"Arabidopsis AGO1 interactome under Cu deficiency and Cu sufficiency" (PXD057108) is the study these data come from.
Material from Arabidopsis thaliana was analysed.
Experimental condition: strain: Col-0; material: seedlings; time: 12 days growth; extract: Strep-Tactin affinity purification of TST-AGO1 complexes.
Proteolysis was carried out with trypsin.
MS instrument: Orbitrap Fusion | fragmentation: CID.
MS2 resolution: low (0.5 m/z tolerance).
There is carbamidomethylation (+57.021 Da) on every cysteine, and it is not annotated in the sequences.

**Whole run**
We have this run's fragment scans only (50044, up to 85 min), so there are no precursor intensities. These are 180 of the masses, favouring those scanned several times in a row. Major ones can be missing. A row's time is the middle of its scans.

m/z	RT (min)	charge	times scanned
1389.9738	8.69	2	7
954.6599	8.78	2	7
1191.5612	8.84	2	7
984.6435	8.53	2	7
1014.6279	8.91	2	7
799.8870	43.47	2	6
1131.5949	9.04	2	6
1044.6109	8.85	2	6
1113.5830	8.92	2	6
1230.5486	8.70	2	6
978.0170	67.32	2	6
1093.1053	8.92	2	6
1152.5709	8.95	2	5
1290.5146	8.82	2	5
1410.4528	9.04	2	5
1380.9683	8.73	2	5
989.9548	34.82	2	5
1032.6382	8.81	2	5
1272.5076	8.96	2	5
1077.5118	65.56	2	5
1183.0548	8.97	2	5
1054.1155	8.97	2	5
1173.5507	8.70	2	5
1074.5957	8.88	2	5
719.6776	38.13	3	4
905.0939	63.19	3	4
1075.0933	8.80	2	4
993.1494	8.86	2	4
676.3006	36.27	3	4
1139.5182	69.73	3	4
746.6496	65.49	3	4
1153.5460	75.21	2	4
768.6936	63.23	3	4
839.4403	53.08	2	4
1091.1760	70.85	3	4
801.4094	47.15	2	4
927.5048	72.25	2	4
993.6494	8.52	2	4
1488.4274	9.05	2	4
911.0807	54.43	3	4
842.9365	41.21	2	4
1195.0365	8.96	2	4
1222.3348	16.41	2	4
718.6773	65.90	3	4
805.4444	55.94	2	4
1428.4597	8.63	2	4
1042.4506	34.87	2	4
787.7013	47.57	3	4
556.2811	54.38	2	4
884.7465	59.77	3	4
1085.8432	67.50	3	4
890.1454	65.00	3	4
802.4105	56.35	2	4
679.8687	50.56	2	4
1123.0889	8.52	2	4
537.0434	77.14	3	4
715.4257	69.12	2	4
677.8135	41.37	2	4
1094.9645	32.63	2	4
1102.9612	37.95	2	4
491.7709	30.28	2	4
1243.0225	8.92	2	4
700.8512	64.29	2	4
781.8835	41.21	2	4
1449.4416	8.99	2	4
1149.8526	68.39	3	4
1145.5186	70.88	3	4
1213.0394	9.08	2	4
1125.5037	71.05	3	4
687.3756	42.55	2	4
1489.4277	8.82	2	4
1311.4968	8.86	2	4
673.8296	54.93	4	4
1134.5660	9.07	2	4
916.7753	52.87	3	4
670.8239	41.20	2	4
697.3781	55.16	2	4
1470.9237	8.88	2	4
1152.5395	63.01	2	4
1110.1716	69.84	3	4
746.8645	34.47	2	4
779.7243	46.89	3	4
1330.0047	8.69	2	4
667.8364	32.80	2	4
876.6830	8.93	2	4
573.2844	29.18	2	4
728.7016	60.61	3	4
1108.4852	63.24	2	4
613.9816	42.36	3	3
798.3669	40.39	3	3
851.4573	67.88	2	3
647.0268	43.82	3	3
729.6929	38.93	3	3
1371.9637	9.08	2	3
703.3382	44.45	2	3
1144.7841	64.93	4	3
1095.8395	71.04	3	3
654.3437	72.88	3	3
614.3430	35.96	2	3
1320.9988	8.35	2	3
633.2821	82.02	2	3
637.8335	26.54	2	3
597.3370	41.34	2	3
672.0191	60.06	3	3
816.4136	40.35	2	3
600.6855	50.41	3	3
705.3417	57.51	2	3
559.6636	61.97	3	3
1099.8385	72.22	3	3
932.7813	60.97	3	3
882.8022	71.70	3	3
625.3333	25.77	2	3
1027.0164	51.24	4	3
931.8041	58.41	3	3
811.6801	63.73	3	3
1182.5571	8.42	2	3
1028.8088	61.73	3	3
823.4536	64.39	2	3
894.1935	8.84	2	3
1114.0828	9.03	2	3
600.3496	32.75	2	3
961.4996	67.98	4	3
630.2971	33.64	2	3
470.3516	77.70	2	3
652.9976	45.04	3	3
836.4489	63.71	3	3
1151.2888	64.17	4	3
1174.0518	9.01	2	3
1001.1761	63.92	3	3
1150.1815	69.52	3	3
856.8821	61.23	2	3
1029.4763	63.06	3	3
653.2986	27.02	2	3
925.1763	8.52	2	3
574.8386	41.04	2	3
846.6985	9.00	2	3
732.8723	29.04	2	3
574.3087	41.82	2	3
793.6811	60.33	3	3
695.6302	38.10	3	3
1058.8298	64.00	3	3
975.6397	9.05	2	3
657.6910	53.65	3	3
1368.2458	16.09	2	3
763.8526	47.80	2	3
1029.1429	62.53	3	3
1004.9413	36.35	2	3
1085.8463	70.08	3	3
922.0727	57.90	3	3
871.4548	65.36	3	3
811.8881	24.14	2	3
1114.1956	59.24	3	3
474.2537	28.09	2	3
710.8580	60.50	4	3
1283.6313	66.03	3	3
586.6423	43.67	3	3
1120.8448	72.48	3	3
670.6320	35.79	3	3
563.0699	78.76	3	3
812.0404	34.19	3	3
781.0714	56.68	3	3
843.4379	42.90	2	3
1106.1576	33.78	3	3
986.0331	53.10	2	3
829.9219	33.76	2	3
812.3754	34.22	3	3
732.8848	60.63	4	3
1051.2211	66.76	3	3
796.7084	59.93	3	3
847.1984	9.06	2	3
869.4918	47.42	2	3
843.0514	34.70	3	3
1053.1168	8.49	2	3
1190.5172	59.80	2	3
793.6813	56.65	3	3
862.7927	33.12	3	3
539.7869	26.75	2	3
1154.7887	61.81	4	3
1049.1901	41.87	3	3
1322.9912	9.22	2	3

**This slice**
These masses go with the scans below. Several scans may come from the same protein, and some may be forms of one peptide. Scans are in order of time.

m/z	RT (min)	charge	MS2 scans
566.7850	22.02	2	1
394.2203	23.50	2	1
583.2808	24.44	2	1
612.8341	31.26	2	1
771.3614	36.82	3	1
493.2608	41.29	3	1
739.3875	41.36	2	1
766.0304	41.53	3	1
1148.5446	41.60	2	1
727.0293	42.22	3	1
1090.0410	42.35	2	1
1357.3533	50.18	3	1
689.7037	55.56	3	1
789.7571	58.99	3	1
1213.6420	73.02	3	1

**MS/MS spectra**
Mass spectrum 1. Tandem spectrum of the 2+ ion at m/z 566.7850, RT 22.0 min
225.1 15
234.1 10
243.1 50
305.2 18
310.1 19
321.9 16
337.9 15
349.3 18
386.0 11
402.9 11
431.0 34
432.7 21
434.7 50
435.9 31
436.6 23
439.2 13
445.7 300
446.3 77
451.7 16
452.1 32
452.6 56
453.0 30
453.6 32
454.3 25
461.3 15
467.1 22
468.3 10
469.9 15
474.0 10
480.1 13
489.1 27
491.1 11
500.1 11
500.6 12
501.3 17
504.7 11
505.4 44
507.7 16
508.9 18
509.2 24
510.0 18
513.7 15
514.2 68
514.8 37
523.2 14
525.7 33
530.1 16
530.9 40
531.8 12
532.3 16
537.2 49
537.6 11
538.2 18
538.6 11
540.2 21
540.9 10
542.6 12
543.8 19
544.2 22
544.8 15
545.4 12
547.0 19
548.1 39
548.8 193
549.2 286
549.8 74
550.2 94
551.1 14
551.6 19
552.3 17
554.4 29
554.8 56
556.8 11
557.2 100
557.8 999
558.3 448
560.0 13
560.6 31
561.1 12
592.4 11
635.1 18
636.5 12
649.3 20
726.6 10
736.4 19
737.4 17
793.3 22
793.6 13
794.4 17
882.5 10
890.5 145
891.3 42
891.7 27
Explained peaks:
| m/z | ion |
|---|---|
| 505.4 | y5 |
| 890.5 | y10 |
| 445.7 | y10++ |
| 243.1 | b2 |
| 467.1 | b5-NH3 |
| 557.8 | p-H2O++ |
Potential peptides:
1. QNPGSGSSLASK (0.99)
From: Transcriptional corepressor LEUNIG (LUG, Q9FUY2)

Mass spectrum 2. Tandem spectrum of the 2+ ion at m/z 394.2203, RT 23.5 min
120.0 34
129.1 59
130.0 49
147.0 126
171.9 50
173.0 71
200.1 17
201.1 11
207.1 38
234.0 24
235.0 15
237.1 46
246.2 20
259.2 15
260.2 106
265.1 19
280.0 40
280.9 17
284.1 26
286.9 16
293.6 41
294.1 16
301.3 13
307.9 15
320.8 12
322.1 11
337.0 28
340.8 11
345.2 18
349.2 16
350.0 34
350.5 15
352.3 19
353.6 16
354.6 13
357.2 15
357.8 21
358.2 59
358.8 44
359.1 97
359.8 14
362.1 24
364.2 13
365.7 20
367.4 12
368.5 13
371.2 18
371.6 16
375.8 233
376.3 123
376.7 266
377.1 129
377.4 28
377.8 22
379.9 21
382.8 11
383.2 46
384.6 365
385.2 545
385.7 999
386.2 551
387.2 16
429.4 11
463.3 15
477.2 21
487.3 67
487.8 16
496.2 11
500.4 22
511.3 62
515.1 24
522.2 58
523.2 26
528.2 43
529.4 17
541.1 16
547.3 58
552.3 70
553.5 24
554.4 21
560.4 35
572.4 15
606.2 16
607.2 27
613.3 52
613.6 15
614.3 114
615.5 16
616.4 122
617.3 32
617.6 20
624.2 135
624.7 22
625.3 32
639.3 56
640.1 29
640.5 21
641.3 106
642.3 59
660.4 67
Explained peaks:
| m/z | ion |
|---|---|
| 147.0 | y1 |
| 260.2 | y2 |
| 359.1 | y3 |
| 487.3 | y4 |
| 616.4 | y5 |
| 528.2 | b5 |
| 641.3 | b6 |
| 129.1 | y1-H2O |
| 284.1 | b3-NH3 |
| 511.3 | b5-NH3 |
| 624.2 | b6-NH3 |
| 385.2 | p-H2O++ |
| 529.4 | b5 isotope |
| 617.3 | y5 isotope |
Potential peptides:
1. GNEQVLK (0.85)
2. other (0.15)
From: Transcriptional corepressor LEUNIG (LUG, Q9FUY2)

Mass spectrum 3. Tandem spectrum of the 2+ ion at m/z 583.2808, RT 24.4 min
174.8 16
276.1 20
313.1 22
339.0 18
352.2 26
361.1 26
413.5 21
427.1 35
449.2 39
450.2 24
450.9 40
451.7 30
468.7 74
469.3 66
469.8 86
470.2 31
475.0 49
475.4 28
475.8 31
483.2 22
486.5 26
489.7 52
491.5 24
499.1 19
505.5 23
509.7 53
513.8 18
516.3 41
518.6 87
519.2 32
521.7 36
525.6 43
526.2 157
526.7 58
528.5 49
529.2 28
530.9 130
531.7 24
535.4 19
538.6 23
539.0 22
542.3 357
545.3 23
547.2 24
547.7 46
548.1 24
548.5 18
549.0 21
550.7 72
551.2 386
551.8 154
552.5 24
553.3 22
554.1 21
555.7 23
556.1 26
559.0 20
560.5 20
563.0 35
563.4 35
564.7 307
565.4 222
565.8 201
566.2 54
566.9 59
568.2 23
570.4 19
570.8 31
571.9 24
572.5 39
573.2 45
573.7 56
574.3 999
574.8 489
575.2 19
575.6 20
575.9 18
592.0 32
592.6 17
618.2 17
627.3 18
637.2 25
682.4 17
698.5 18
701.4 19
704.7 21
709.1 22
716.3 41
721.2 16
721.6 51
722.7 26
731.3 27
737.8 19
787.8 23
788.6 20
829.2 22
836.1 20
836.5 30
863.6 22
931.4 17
Explained peaks:
| m/z | ion |
|---|---|
| 518.6 | y9++ |
| 716.3 | b7 |
| 556.1 | b5-H2O |
Potential peptides:
1. ESLDEAAM[Oxidation]KR (0.85)
2. other (0.15)
From: Transcriptional corepressor LEUNIG (LUG, Q9FUY2)

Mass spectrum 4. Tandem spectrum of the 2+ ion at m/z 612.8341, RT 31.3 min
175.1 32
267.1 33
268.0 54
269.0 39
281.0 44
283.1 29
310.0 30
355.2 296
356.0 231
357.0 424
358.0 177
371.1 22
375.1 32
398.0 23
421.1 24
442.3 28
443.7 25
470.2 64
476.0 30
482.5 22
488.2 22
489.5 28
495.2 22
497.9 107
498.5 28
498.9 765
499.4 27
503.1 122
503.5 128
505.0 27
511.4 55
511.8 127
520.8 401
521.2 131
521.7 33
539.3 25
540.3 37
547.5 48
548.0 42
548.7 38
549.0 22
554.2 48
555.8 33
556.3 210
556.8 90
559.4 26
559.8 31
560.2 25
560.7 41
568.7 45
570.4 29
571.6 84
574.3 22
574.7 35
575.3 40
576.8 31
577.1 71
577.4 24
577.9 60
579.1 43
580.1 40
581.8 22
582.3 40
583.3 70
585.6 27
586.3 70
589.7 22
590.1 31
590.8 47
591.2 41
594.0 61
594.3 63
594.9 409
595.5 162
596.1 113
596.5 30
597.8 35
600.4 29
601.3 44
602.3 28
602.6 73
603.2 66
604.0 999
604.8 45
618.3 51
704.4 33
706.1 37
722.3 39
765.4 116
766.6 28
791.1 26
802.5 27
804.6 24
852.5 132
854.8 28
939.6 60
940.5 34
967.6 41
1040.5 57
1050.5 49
Explained peaks:
| m/z | ion |
|---|---|
| 175.1 | y1 |
| 503.5 | y4 |
| 765.4 | y6 |
| 852.5 | y7 |
| 939.6 | y8 |
| 1040.5 | y9 |
| 520.8 | y9++ |
| 556.3 | y10++ |
| 722.3 | b7 |
| 1050.5 | b10 |
| 600.4 | y5-H2O |
| 511.8 | y9-H2O++ |
| 355.2 | b4-H2O |
| 442.3 | b5-H2O |
| 704.4 | b7-H2O |
| 604.0 | p-H2O++ |
| 940.5 | y8 isotope |
Potential peptides:
1. LATSSFDKTVR (0.99)
From: Transcriptional corepressor LEUNIG (LUG, Q9FUY2)

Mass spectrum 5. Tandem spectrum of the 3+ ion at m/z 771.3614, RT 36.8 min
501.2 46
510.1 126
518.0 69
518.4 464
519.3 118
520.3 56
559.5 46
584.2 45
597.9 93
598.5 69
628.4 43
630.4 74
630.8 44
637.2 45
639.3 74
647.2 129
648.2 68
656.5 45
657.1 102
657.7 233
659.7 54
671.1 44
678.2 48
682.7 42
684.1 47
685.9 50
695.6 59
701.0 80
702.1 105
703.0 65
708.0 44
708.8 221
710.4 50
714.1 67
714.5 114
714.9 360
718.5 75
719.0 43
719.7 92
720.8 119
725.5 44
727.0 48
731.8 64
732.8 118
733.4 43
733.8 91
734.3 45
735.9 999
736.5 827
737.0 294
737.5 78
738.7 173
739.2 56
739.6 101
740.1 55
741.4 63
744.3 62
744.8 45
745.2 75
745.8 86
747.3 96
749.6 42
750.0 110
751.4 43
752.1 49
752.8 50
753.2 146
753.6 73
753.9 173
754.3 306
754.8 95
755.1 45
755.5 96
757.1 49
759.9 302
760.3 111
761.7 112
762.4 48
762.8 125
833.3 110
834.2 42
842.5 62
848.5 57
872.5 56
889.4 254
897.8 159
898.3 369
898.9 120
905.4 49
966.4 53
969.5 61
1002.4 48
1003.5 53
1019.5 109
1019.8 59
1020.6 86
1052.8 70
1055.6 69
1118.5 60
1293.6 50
Explained peaks:
| m/z | ion |
|---|---|
| 518.4 | y4 |
| 647.2 | y5 |
| 1019.5 | y9 |
| 1118.5 | y10 |
| 702.1 | y13++ |
| 510.1 | b5 |
| 752.1 | b8 |
| 597.9 | b13++ |
| 1293.6 | b14 |
| 732.8 | b16++ |
| 833.3 | b18++ |
| 898.3 | b19++ |
| 519.3 | y4 isotope |
| 648.2 | y5 isotope |
Potential peptides:
1. DGSHLANGSANGLVGNNSEPVM[Oxidation]R (0.99)
From: Transcriptional corepressor LEUNIG (LUG, Q9FUY2)

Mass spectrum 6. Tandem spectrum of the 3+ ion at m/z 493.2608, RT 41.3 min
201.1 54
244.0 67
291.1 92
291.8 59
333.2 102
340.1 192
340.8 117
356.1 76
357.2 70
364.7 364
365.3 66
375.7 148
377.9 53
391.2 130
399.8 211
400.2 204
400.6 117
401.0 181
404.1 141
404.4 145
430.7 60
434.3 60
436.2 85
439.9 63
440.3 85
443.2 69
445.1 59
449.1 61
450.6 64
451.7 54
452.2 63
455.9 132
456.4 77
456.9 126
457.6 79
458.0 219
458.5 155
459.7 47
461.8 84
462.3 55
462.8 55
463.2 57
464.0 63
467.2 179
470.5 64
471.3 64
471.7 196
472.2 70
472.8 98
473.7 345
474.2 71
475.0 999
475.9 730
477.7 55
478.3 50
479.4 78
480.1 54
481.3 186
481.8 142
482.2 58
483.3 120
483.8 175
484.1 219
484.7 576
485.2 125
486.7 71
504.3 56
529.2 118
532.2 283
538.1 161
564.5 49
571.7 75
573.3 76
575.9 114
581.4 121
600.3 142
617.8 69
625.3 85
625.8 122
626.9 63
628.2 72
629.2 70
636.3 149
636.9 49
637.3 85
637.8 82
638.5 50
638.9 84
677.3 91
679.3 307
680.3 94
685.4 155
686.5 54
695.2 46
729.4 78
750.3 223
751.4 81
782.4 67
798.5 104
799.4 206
Explained peaks:
| m/z | ion |
|---|---|
| 333.2 | y3 |
| 404.4 | y4 |
| 532.2 | y5 |
| 679.3 | y6 |
| 750.3 | y7 |
| 375.7 | y7++ |
| 475.0 | y9++ |
| 625.3 | y12++ |
| 529.2 | b5 |
| 600.3 | b6 |
| 364.7 | b7++ |
| 799.4 | b8 |
| 473.7 | b9++ |
| 538.1 | b10++ |
| 637.8 | b12++ |
| 201.1 | a2 |
| 340.1 | b3-NH3 or y6++ |
| 400.2 | b8++ or a4 |
| 680.3 | y6 isotope |
| 751.4 | y7 isotope |
Potential peptides:
1. DLKATAQAFQAEGK (0.99)
From: Transcriptional corepressor LEUNIG (LUG, Q9FUY2)

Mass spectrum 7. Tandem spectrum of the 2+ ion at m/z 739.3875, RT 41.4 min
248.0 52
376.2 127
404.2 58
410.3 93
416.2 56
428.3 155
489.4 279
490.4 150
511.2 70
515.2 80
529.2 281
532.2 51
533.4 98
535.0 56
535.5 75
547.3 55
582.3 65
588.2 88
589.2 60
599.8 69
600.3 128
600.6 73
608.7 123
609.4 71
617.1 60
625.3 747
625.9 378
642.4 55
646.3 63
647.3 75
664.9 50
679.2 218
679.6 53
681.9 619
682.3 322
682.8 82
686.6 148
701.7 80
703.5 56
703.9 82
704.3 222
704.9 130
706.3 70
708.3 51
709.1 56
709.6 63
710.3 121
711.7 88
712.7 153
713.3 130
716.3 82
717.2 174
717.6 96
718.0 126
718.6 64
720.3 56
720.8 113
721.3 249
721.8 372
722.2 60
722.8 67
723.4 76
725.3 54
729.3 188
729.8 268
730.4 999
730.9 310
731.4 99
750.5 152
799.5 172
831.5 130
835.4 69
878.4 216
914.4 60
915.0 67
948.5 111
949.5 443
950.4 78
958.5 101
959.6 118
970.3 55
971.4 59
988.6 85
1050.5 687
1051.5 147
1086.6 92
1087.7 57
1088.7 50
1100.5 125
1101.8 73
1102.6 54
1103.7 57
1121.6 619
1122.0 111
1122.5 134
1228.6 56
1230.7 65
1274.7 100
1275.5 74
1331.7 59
Same neutral mass as scan 6, at another charge and at about the same time. Shared peaks include that scan's b5, b6, b8, y4, y5, y6, y7 and y12++.
Explained peaks:
| m/z | ion |
|---|---|
| 404.2 | y4 |
| 532.2 | y5 |
| 679.2 | y6 |
| 750.5 | y7 |
| 878.4 | y8 |
| 949.5 | y9 |
| 1050.5 | y10 |
| 1121.6 | y11 |
| 625.3 | y12++ |
| 681.9 | y13++ |
| 428.3 | b4 |
| 529.2 | b5 |
| 600.3 | b6 |
| 799.5 | b8 |
| 1274.7 | b12 |
| 1331.7 | b13 |
| 515.2 | y5-NH3 |
| 410.3 | b4-H2O |
| 511.2 | b5-H2O |
| 582.3 | b6-H2O |
| 710.3 | b7-H2O |
| 730.4 | p-H2O++ |
| 950.4 | y9 isotope |
| 1051.5 | y10 isotope |
| 1275.5 | b12 isotope |
Potential peptides:
1. DLKATAQAFQAEGK (0.99)
From: Transcriptional corepressor LEUNIG (LUG, Q9FUY2)

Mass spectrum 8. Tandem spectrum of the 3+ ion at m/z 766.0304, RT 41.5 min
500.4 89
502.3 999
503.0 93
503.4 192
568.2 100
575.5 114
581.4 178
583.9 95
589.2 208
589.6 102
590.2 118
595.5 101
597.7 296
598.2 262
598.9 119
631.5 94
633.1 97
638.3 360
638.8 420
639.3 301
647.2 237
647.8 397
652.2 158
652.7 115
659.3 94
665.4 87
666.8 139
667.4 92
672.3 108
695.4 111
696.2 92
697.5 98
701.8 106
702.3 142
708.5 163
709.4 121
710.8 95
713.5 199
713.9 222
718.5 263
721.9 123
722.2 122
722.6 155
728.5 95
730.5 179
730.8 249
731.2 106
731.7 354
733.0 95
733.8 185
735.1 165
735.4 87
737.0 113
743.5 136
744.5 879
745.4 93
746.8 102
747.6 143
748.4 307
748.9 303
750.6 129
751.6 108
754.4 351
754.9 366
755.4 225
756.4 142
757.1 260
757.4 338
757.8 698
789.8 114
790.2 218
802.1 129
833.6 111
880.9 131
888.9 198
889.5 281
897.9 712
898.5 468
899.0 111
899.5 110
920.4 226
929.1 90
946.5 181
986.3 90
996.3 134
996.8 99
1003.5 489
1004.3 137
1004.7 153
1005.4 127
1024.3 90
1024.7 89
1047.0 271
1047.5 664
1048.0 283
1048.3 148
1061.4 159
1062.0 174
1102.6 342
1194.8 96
Compared with scan 5, the neutral mass is about 15.99 Da lighter. Recurring here: that scan's b16++, b18++ and b19++. Shifted by that mass: that scan's y4 to 502.3, y5 to 631.5, y9 to 1003.5, y10 to 1102.6.
Explained peaks:
| m/z | ion |
|---|---|
| 502.3 | y4 |
| 631.5 | y5 |
| 718.5 | y6 |
| 1003.5 | y9 |
| 1102.6 | y10 |
| 581.4 | b6 |
| 695.4 | b7 |
| 1024.3 | b11 |
| 647.8 | b14++ |
| 733.0 | b16++ |
| 833.6 | b18++ |
| 897.9 | b19++ |
| 946.5 | y8 or b20++ |
| 1004.3 | y9 isotope |
Potential peptides:
1. DGSHLANGSANGLVGNNSEPVMR (0.99)
From: Transcriptional corepressor LEUNIG (LUG, Q9FUY2)

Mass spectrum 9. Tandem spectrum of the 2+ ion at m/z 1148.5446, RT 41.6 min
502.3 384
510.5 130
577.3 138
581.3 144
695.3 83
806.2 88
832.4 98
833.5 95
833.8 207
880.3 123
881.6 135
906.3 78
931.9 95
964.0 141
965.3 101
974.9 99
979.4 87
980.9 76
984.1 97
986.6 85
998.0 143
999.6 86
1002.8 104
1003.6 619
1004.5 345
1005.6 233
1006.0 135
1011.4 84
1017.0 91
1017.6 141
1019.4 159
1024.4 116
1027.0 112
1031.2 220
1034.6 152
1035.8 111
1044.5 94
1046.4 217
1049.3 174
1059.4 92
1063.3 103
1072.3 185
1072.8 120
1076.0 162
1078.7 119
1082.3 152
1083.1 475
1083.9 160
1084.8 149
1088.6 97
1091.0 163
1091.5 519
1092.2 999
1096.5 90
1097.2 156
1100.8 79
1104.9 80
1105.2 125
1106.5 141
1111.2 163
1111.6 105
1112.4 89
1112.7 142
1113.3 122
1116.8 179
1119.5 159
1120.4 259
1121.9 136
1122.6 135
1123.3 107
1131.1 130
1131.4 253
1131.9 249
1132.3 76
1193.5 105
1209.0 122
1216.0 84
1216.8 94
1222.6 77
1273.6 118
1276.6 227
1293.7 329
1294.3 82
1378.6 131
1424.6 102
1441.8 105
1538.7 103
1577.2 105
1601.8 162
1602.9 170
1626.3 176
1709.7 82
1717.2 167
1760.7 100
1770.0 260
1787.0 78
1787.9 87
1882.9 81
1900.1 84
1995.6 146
Same neutral mass as scan 8, in a different charge state and at about the same time. Shared peaks include scan 8's b6, b7, b11, y4 and y9.
Explained peaks:
| m/z | ion |
|---|---|
| 502.3 | y4 |
| 832.4 | y7 |
| 1003.6 | y9 |
| 1601.8 | y16 |
| 1787.0 | y18 |
| 1900.1 | y19 |
| 1091.5 | y22++ |
| 510.5 | b5 |
| 581.3 | b6 |
| 695.3 | b7 |
| 1024.4 | b11 |
| 1293.7 | b14 |
| 1276.6 | b14-NH3 |
| 1004.5 | y9 isotope |
| 1602.9 | y16 isotope |
| 1787.9 | y18 isotope |
Potential peptides:
1. DGSHLANGSANGLVGNNSEPVMR (0.99)
From: Transcriptional corepressor LEUNIG (LUG, Q9FUY2)

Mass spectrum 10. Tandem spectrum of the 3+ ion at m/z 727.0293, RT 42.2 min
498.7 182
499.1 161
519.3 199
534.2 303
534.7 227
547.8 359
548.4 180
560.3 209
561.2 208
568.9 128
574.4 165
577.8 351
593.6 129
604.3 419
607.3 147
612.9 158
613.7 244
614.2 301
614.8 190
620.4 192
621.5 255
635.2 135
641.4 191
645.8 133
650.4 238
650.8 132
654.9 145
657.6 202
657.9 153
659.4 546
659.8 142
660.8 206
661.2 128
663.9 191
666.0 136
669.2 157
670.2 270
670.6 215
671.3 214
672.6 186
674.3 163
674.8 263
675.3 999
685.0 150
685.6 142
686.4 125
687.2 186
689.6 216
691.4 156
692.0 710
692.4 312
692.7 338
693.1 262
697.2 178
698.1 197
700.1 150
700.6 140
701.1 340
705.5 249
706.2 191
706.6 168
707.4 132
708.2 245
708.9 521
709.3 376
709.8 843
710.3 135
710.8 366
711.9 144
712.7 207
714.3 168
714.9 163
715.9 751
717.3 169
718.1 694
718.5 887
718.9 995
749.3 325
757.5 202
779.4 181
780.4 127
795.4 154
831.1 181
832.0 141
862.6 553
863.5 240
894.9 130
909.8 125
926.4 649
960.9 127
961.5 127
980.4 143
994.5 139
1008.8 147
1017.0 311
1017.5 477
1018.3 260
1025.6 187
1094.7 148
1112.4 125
Explained peaks:
| m/z | ion |
|---|---|
| 519.3 | y4 |
| 620.4 | y5 |
| 749.3 | y6 |
| 862.6 | y7 |
| 1025.6 | y8 |
| 1112.4 | y9 |
| 697.2 | b6 |
| 534.2 | b10++ |
| 577.8 | b11++ |
| 659.4 | b12++ |
| 715.9 | b13++ |
| 831.1 | b15++ |
| 894.9 | b16++ |
| 1017.0 | b18++ |
| 863.5 | y7 isotope |
Potential peptides:
1. TNEKHSEVAASYIETQMIK (0.99)
From: Transcriptional corepressor LEUNIG (LUG, Q9FUY2)

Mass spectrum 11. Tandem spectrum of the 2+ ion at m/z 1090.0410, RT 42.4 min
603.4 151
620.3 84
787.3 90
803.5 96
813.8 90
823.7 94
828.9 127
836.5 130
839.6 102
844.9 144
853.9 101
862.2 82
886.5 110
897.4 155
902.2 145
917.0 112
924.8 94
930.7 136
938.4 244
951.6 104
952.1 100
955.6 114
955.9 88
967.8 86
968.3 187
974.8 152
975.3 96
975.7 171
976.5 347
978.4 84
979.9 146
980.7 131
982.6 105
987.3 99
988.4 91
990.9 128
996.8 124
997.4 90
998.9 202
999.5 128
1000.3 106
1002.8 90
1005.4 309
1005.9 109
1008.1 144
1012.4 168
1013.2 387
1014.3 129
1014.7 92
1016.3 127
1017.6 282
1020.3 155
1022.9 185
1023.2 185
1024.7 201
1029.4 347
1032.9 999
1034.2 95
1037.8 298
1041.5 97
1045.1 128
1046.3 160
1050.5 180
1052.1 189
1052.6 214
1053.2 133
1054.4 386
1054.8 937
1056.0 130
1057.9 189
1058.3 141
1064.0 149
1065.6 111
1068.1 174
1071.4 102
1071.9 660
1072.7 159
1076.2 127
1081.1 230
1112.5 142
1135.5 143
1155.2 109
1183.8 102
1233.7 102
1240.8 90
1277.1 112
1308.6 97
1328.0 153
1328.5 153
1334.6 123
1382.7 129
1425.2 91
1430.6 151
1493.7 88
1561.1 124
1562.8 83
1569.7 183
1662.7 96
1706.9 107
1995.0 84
Explained peaks:
| m/z | ion |
|---|---|
| 620.3 | y5 |
| 1112.5 | y9 |
| 1569.7 | y14 |
| 1706.9 | y15 |
| 982.6 | y17++ |
| 1430.6 | b13 |
| 978.4 | b9-H2O |
| 1050.5 | b10-NH3 |
| 897.4 | a8 |
| 1081.1 | p-H2O++ |
Potential peptides:
1. TNEKHSEVAASYIETQMIK (0.90)
From: Transcriptional corepressor LEUNIG (LUG, Q9FUY2)

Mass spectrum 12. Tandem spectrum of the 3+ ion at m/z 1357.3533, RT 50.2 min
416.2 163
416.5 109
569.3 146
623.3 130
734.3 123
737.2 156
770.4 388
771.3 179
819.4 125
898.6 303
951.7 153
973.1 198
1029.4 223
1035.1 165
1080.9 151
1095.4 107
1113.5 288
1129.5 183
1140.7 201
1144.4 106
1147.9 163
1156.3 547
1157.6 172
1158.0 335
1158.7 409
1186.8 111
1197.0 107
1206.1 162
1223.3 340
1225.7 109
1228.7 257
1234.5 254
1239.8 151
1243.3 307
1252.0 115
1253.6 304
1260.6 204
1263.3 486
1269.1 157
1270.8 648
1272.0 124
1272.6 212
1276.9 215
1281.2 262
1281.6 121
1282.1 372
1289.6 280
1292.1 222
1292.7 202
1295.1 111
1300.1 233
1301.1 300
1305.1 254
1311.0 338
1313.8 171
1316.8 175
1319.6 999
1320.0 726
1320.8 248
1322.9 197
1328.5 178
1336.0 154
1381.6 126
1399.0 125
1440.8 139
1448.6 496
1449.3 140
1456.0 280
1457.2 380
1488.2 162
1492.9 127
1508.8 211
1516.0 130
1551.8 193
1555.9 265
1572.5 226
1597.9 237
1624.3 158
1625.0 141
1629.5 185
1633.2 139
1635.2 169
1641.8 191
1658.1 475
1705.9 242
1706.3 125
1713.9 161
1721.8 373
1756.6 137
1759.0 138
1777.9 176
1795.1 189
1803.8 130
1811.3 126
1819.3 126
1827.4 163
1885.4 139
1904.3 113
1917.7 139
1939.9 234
Explained peaks:
| m/z | ion |
|---|---|
| 416.2 | y3 |
| 770.4 | y6 |
| 898.6 | y7 |
| 1158.0 | y9 |
| 1270.8 | y10 |
| 1399.0 | y11 |
| 1319.6 | y21++ |
| 1658.1 | y27++ |
| 1721.8 | y28++ |
| 1144.4 | b19++ |
| 1827.4 | b30++ |
| 1140.7 | y9-NH3 |
| 1263.3 | b21-H2O++ |
| 771.3 | y6 isotope |
| 1272.0 | y10 isotope |
Potential peptides:
1. EQQLQQSQHPQVSQQQQQQQQQQIQMQQLLLQR with an M+1 precursor (0.85)
2. other (0.15)
From: Transcriptional corepressor LEUNIG (LUG, Q9FUY2)

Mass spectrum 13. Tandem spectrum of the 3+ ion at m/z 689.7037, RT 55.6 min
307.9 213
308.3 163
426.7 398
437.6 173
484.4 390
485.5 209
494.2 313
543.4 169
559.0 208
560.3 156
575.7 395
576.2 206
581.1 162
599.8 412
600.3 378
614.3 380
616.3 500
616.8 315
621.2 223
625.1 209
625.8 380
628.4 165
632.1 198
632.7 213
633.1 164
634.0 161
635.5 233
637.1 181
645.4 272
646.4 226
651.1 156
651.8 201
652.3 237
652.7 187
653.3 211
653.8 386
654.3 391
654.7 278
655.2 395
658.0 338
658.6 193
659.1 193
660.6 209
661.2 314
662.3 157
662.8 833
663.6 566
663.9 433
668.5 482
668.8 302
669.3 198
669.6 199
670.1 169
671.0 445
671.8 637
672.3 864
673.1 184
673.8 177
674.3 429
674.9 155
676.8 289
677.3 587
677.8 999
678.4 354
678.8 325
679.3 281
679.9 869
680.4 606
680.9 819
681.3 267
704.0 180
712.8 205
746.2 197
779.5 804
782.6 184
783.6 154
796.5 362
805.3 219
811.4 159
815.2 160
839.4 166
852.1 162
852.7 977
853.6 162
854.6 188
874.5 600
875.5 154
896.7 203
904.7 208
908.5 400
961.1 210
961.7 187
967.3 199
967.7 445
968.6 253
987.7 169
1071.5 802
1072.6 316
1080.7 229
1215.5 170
Explained peaks:
| m/z | ion |
|---|---|
| 668.5 | y6 |
| 852.7 | y8 |
| 967.7 | y9 |
| 484.4 | y9++ |
| 1080.7 | y10 |
| 796.5 | y15++ |
| 874.5 | b8 |
| 987.7 | b9 |
| 494.2 | b9++ |
| 904.7 | b17++ |
| 961.1 | b18++ |
| 853.6 | y8 isotope |
| 875.5 | b8 isotope |
| 968.6 | y9 isotope |
Potential peptides:
1. RFGDNVGQLLDPSHASILK (0.98)
From: Transcriptional corepressor LEUNIG (LUG, Q9FUY2)

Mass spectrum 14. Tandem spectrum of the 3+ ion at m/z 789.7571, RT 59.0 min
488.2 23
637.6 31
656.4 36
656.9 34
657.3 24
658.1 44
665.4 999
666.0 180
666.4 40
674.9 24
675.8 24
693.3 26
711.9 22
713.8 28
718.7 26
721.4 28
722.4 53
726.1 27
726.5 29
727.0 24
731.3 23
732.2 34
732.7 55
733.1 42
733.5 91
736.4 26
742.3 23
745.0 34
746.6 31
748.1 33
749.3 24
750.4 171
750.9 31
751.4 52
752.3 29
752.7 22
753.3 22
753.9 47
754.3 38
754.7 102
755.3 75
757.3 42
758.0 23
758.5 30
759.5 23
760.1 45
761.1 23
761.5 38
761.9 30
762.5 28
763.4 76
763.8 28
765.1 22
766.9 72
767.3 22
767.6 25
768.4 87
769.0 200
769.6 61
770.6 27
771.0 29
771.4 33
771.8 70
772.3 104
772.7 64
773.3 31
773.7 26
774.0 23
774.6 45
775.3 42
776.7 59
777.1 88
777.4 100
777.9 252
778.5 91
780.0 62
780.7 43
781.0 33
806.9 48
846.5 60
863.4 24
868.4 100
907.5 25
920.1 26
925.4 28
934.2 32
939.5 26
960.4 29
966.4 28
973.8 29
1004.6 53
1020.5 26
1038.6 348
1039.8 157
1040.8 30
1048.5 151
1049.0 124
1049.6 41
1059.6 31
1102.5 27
Explained peaks:
| m/z | ion |
|---|---|
| 846.5 | y8 |
| 665.4 | y13++ |
| 750.4 | y15++ |
| 1048.5 | y21++ |
| 755.3 | b8 |
| 868.4 | b9 |
| 925.4 | b10 |
| 1038.6 | b11 |
| 772.3 | y7-NH3 |
Potential peptides:
1. TAVPEGSLIGIPGSNQGSNNLTLK (0.90)
From: Transcriptional corepressor LEUNIG (LUG, Q9FUY2)

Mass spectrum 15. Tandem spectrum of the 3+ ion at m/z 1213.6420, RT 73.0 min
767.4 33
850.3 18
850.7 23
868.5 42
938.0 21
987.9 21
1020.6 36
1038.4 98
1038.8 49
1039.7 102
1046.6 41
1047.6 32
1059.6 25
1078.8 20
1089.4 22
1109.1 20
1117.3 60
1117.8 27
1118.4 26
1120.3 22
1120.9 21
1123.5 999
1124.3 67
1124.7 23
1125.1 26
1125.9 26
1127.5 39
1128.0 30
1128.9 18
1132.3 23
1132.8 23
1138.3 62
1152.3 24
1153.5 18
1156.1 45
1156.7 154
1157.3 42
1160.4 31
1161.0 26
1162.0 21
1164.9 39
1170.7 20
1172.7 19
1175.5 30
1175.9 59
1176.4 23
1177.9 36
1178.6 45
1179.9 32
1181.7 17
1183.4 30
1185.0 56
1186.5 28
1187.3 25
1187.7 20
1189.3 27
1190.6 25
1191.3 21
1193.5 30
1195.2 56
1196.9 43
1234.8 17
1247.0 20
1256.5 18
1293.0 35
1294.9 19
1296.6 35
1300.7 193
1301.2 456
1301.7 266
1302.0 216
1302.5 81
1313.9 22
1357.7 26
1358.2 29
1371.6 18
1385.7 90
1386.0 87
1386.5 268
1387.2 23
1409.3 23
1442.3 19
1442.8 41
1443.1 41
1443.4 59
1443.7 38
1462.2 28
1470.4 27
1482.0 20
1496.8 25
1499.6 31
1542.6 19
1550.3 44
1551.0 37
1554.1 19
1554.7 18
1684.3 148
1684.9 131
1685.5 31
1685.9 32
Explained peaks:
| m/z | ion |
|---|---|
| 1046.6 | y9 |
| 1123.5 | y20++ |
| 1300.7 | y24++ |
| 1385.7 | y26++ |
| 1684.3 | y32++ |
| 868.5 | b9 |
| 1038.4 | b11 |
| 1047.6 | y9 isotope |
Potential peptides:
1. TAVPEGSLIGIPGSNQGSNNLTLKGWPLTGFDQLR with an M+1 precursor (0.25)
2. TAVPEGSLIGIPGSNQGSNN[Deamidated]LTLKGWPLTGFDQLR (0.20)
3. TAVPEGSLIGIPGSNQGSN[Deamidated]NLTLKGWPLTGFDQLR (0.15)
4. TAVPEGSLIGIPGSN[Deamidated]QGSNNLTLKGWPLTGFDQLR (0.05)
5. other (0.35)
Either deamidation, or the instrument picked a heavier isotope.
From: Transcriptional corepressor LEUNIG (LUG, Q9FUY2), if the peptide is right

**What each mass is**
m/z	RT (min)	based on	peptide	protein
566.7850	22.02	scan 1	QNPGSGSSLASK	LUG
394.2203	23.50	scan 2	GNEQVLK	LUG
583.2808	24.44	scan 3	ESLDEAAM[Oxidation]KR	LUG
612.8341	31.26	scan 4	LATSSFDKTVR	LUG
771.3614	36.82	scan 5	DGSHLANGSANGLVGNNSEPVM[Oxidation]R	LUG
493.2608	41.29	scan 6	DLKATAQAFQAEGK	LUG
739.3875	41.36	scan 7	DLKATAQAFQAEGK	LUG
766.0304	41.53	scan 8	DGSHLANGSANGLVGNNSEPVMR	LUG
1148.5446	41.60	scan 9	DGSHLANGSANGLVGNNSEPVMR	LUG
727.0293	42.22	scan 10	TNEKHSEVAASYIETQMIK	LUG
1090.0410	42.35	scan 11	TNEKHSEVAASYIETQMIK	LUG
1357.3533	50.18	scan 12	EQQLQQSQHPQVSQQQQQQQQQQIQMQQLLLQR with an M+1 precursor	LUG
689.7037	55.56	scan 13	RFGDNVGQLLDPSHASILK	LUG
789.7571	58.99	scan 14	TAVPEGSLIGIPGSNQGSNNLTLK	LUG
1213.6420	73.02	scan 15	TAVPEGSLIGIPGSNQGSNNLTLKGWPLTGFDQLR with an M+1 precursor (only a guess)	LUG, if the peptide is right

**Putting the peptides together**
- Scans 1, 2, 3, 4, 5, 6, 7, 8, 9, 10, 11, 12, 13 and 14: 10 peptides of Transcriptional corepressor LEUNIG (LUG, Q9FUY2). These scans cover residues 24-37, 67-85, 88-120, 187-221, 234-261, 311-334, 513-519 and 708-718 of its 931 residues. Scan 15 may belong here too.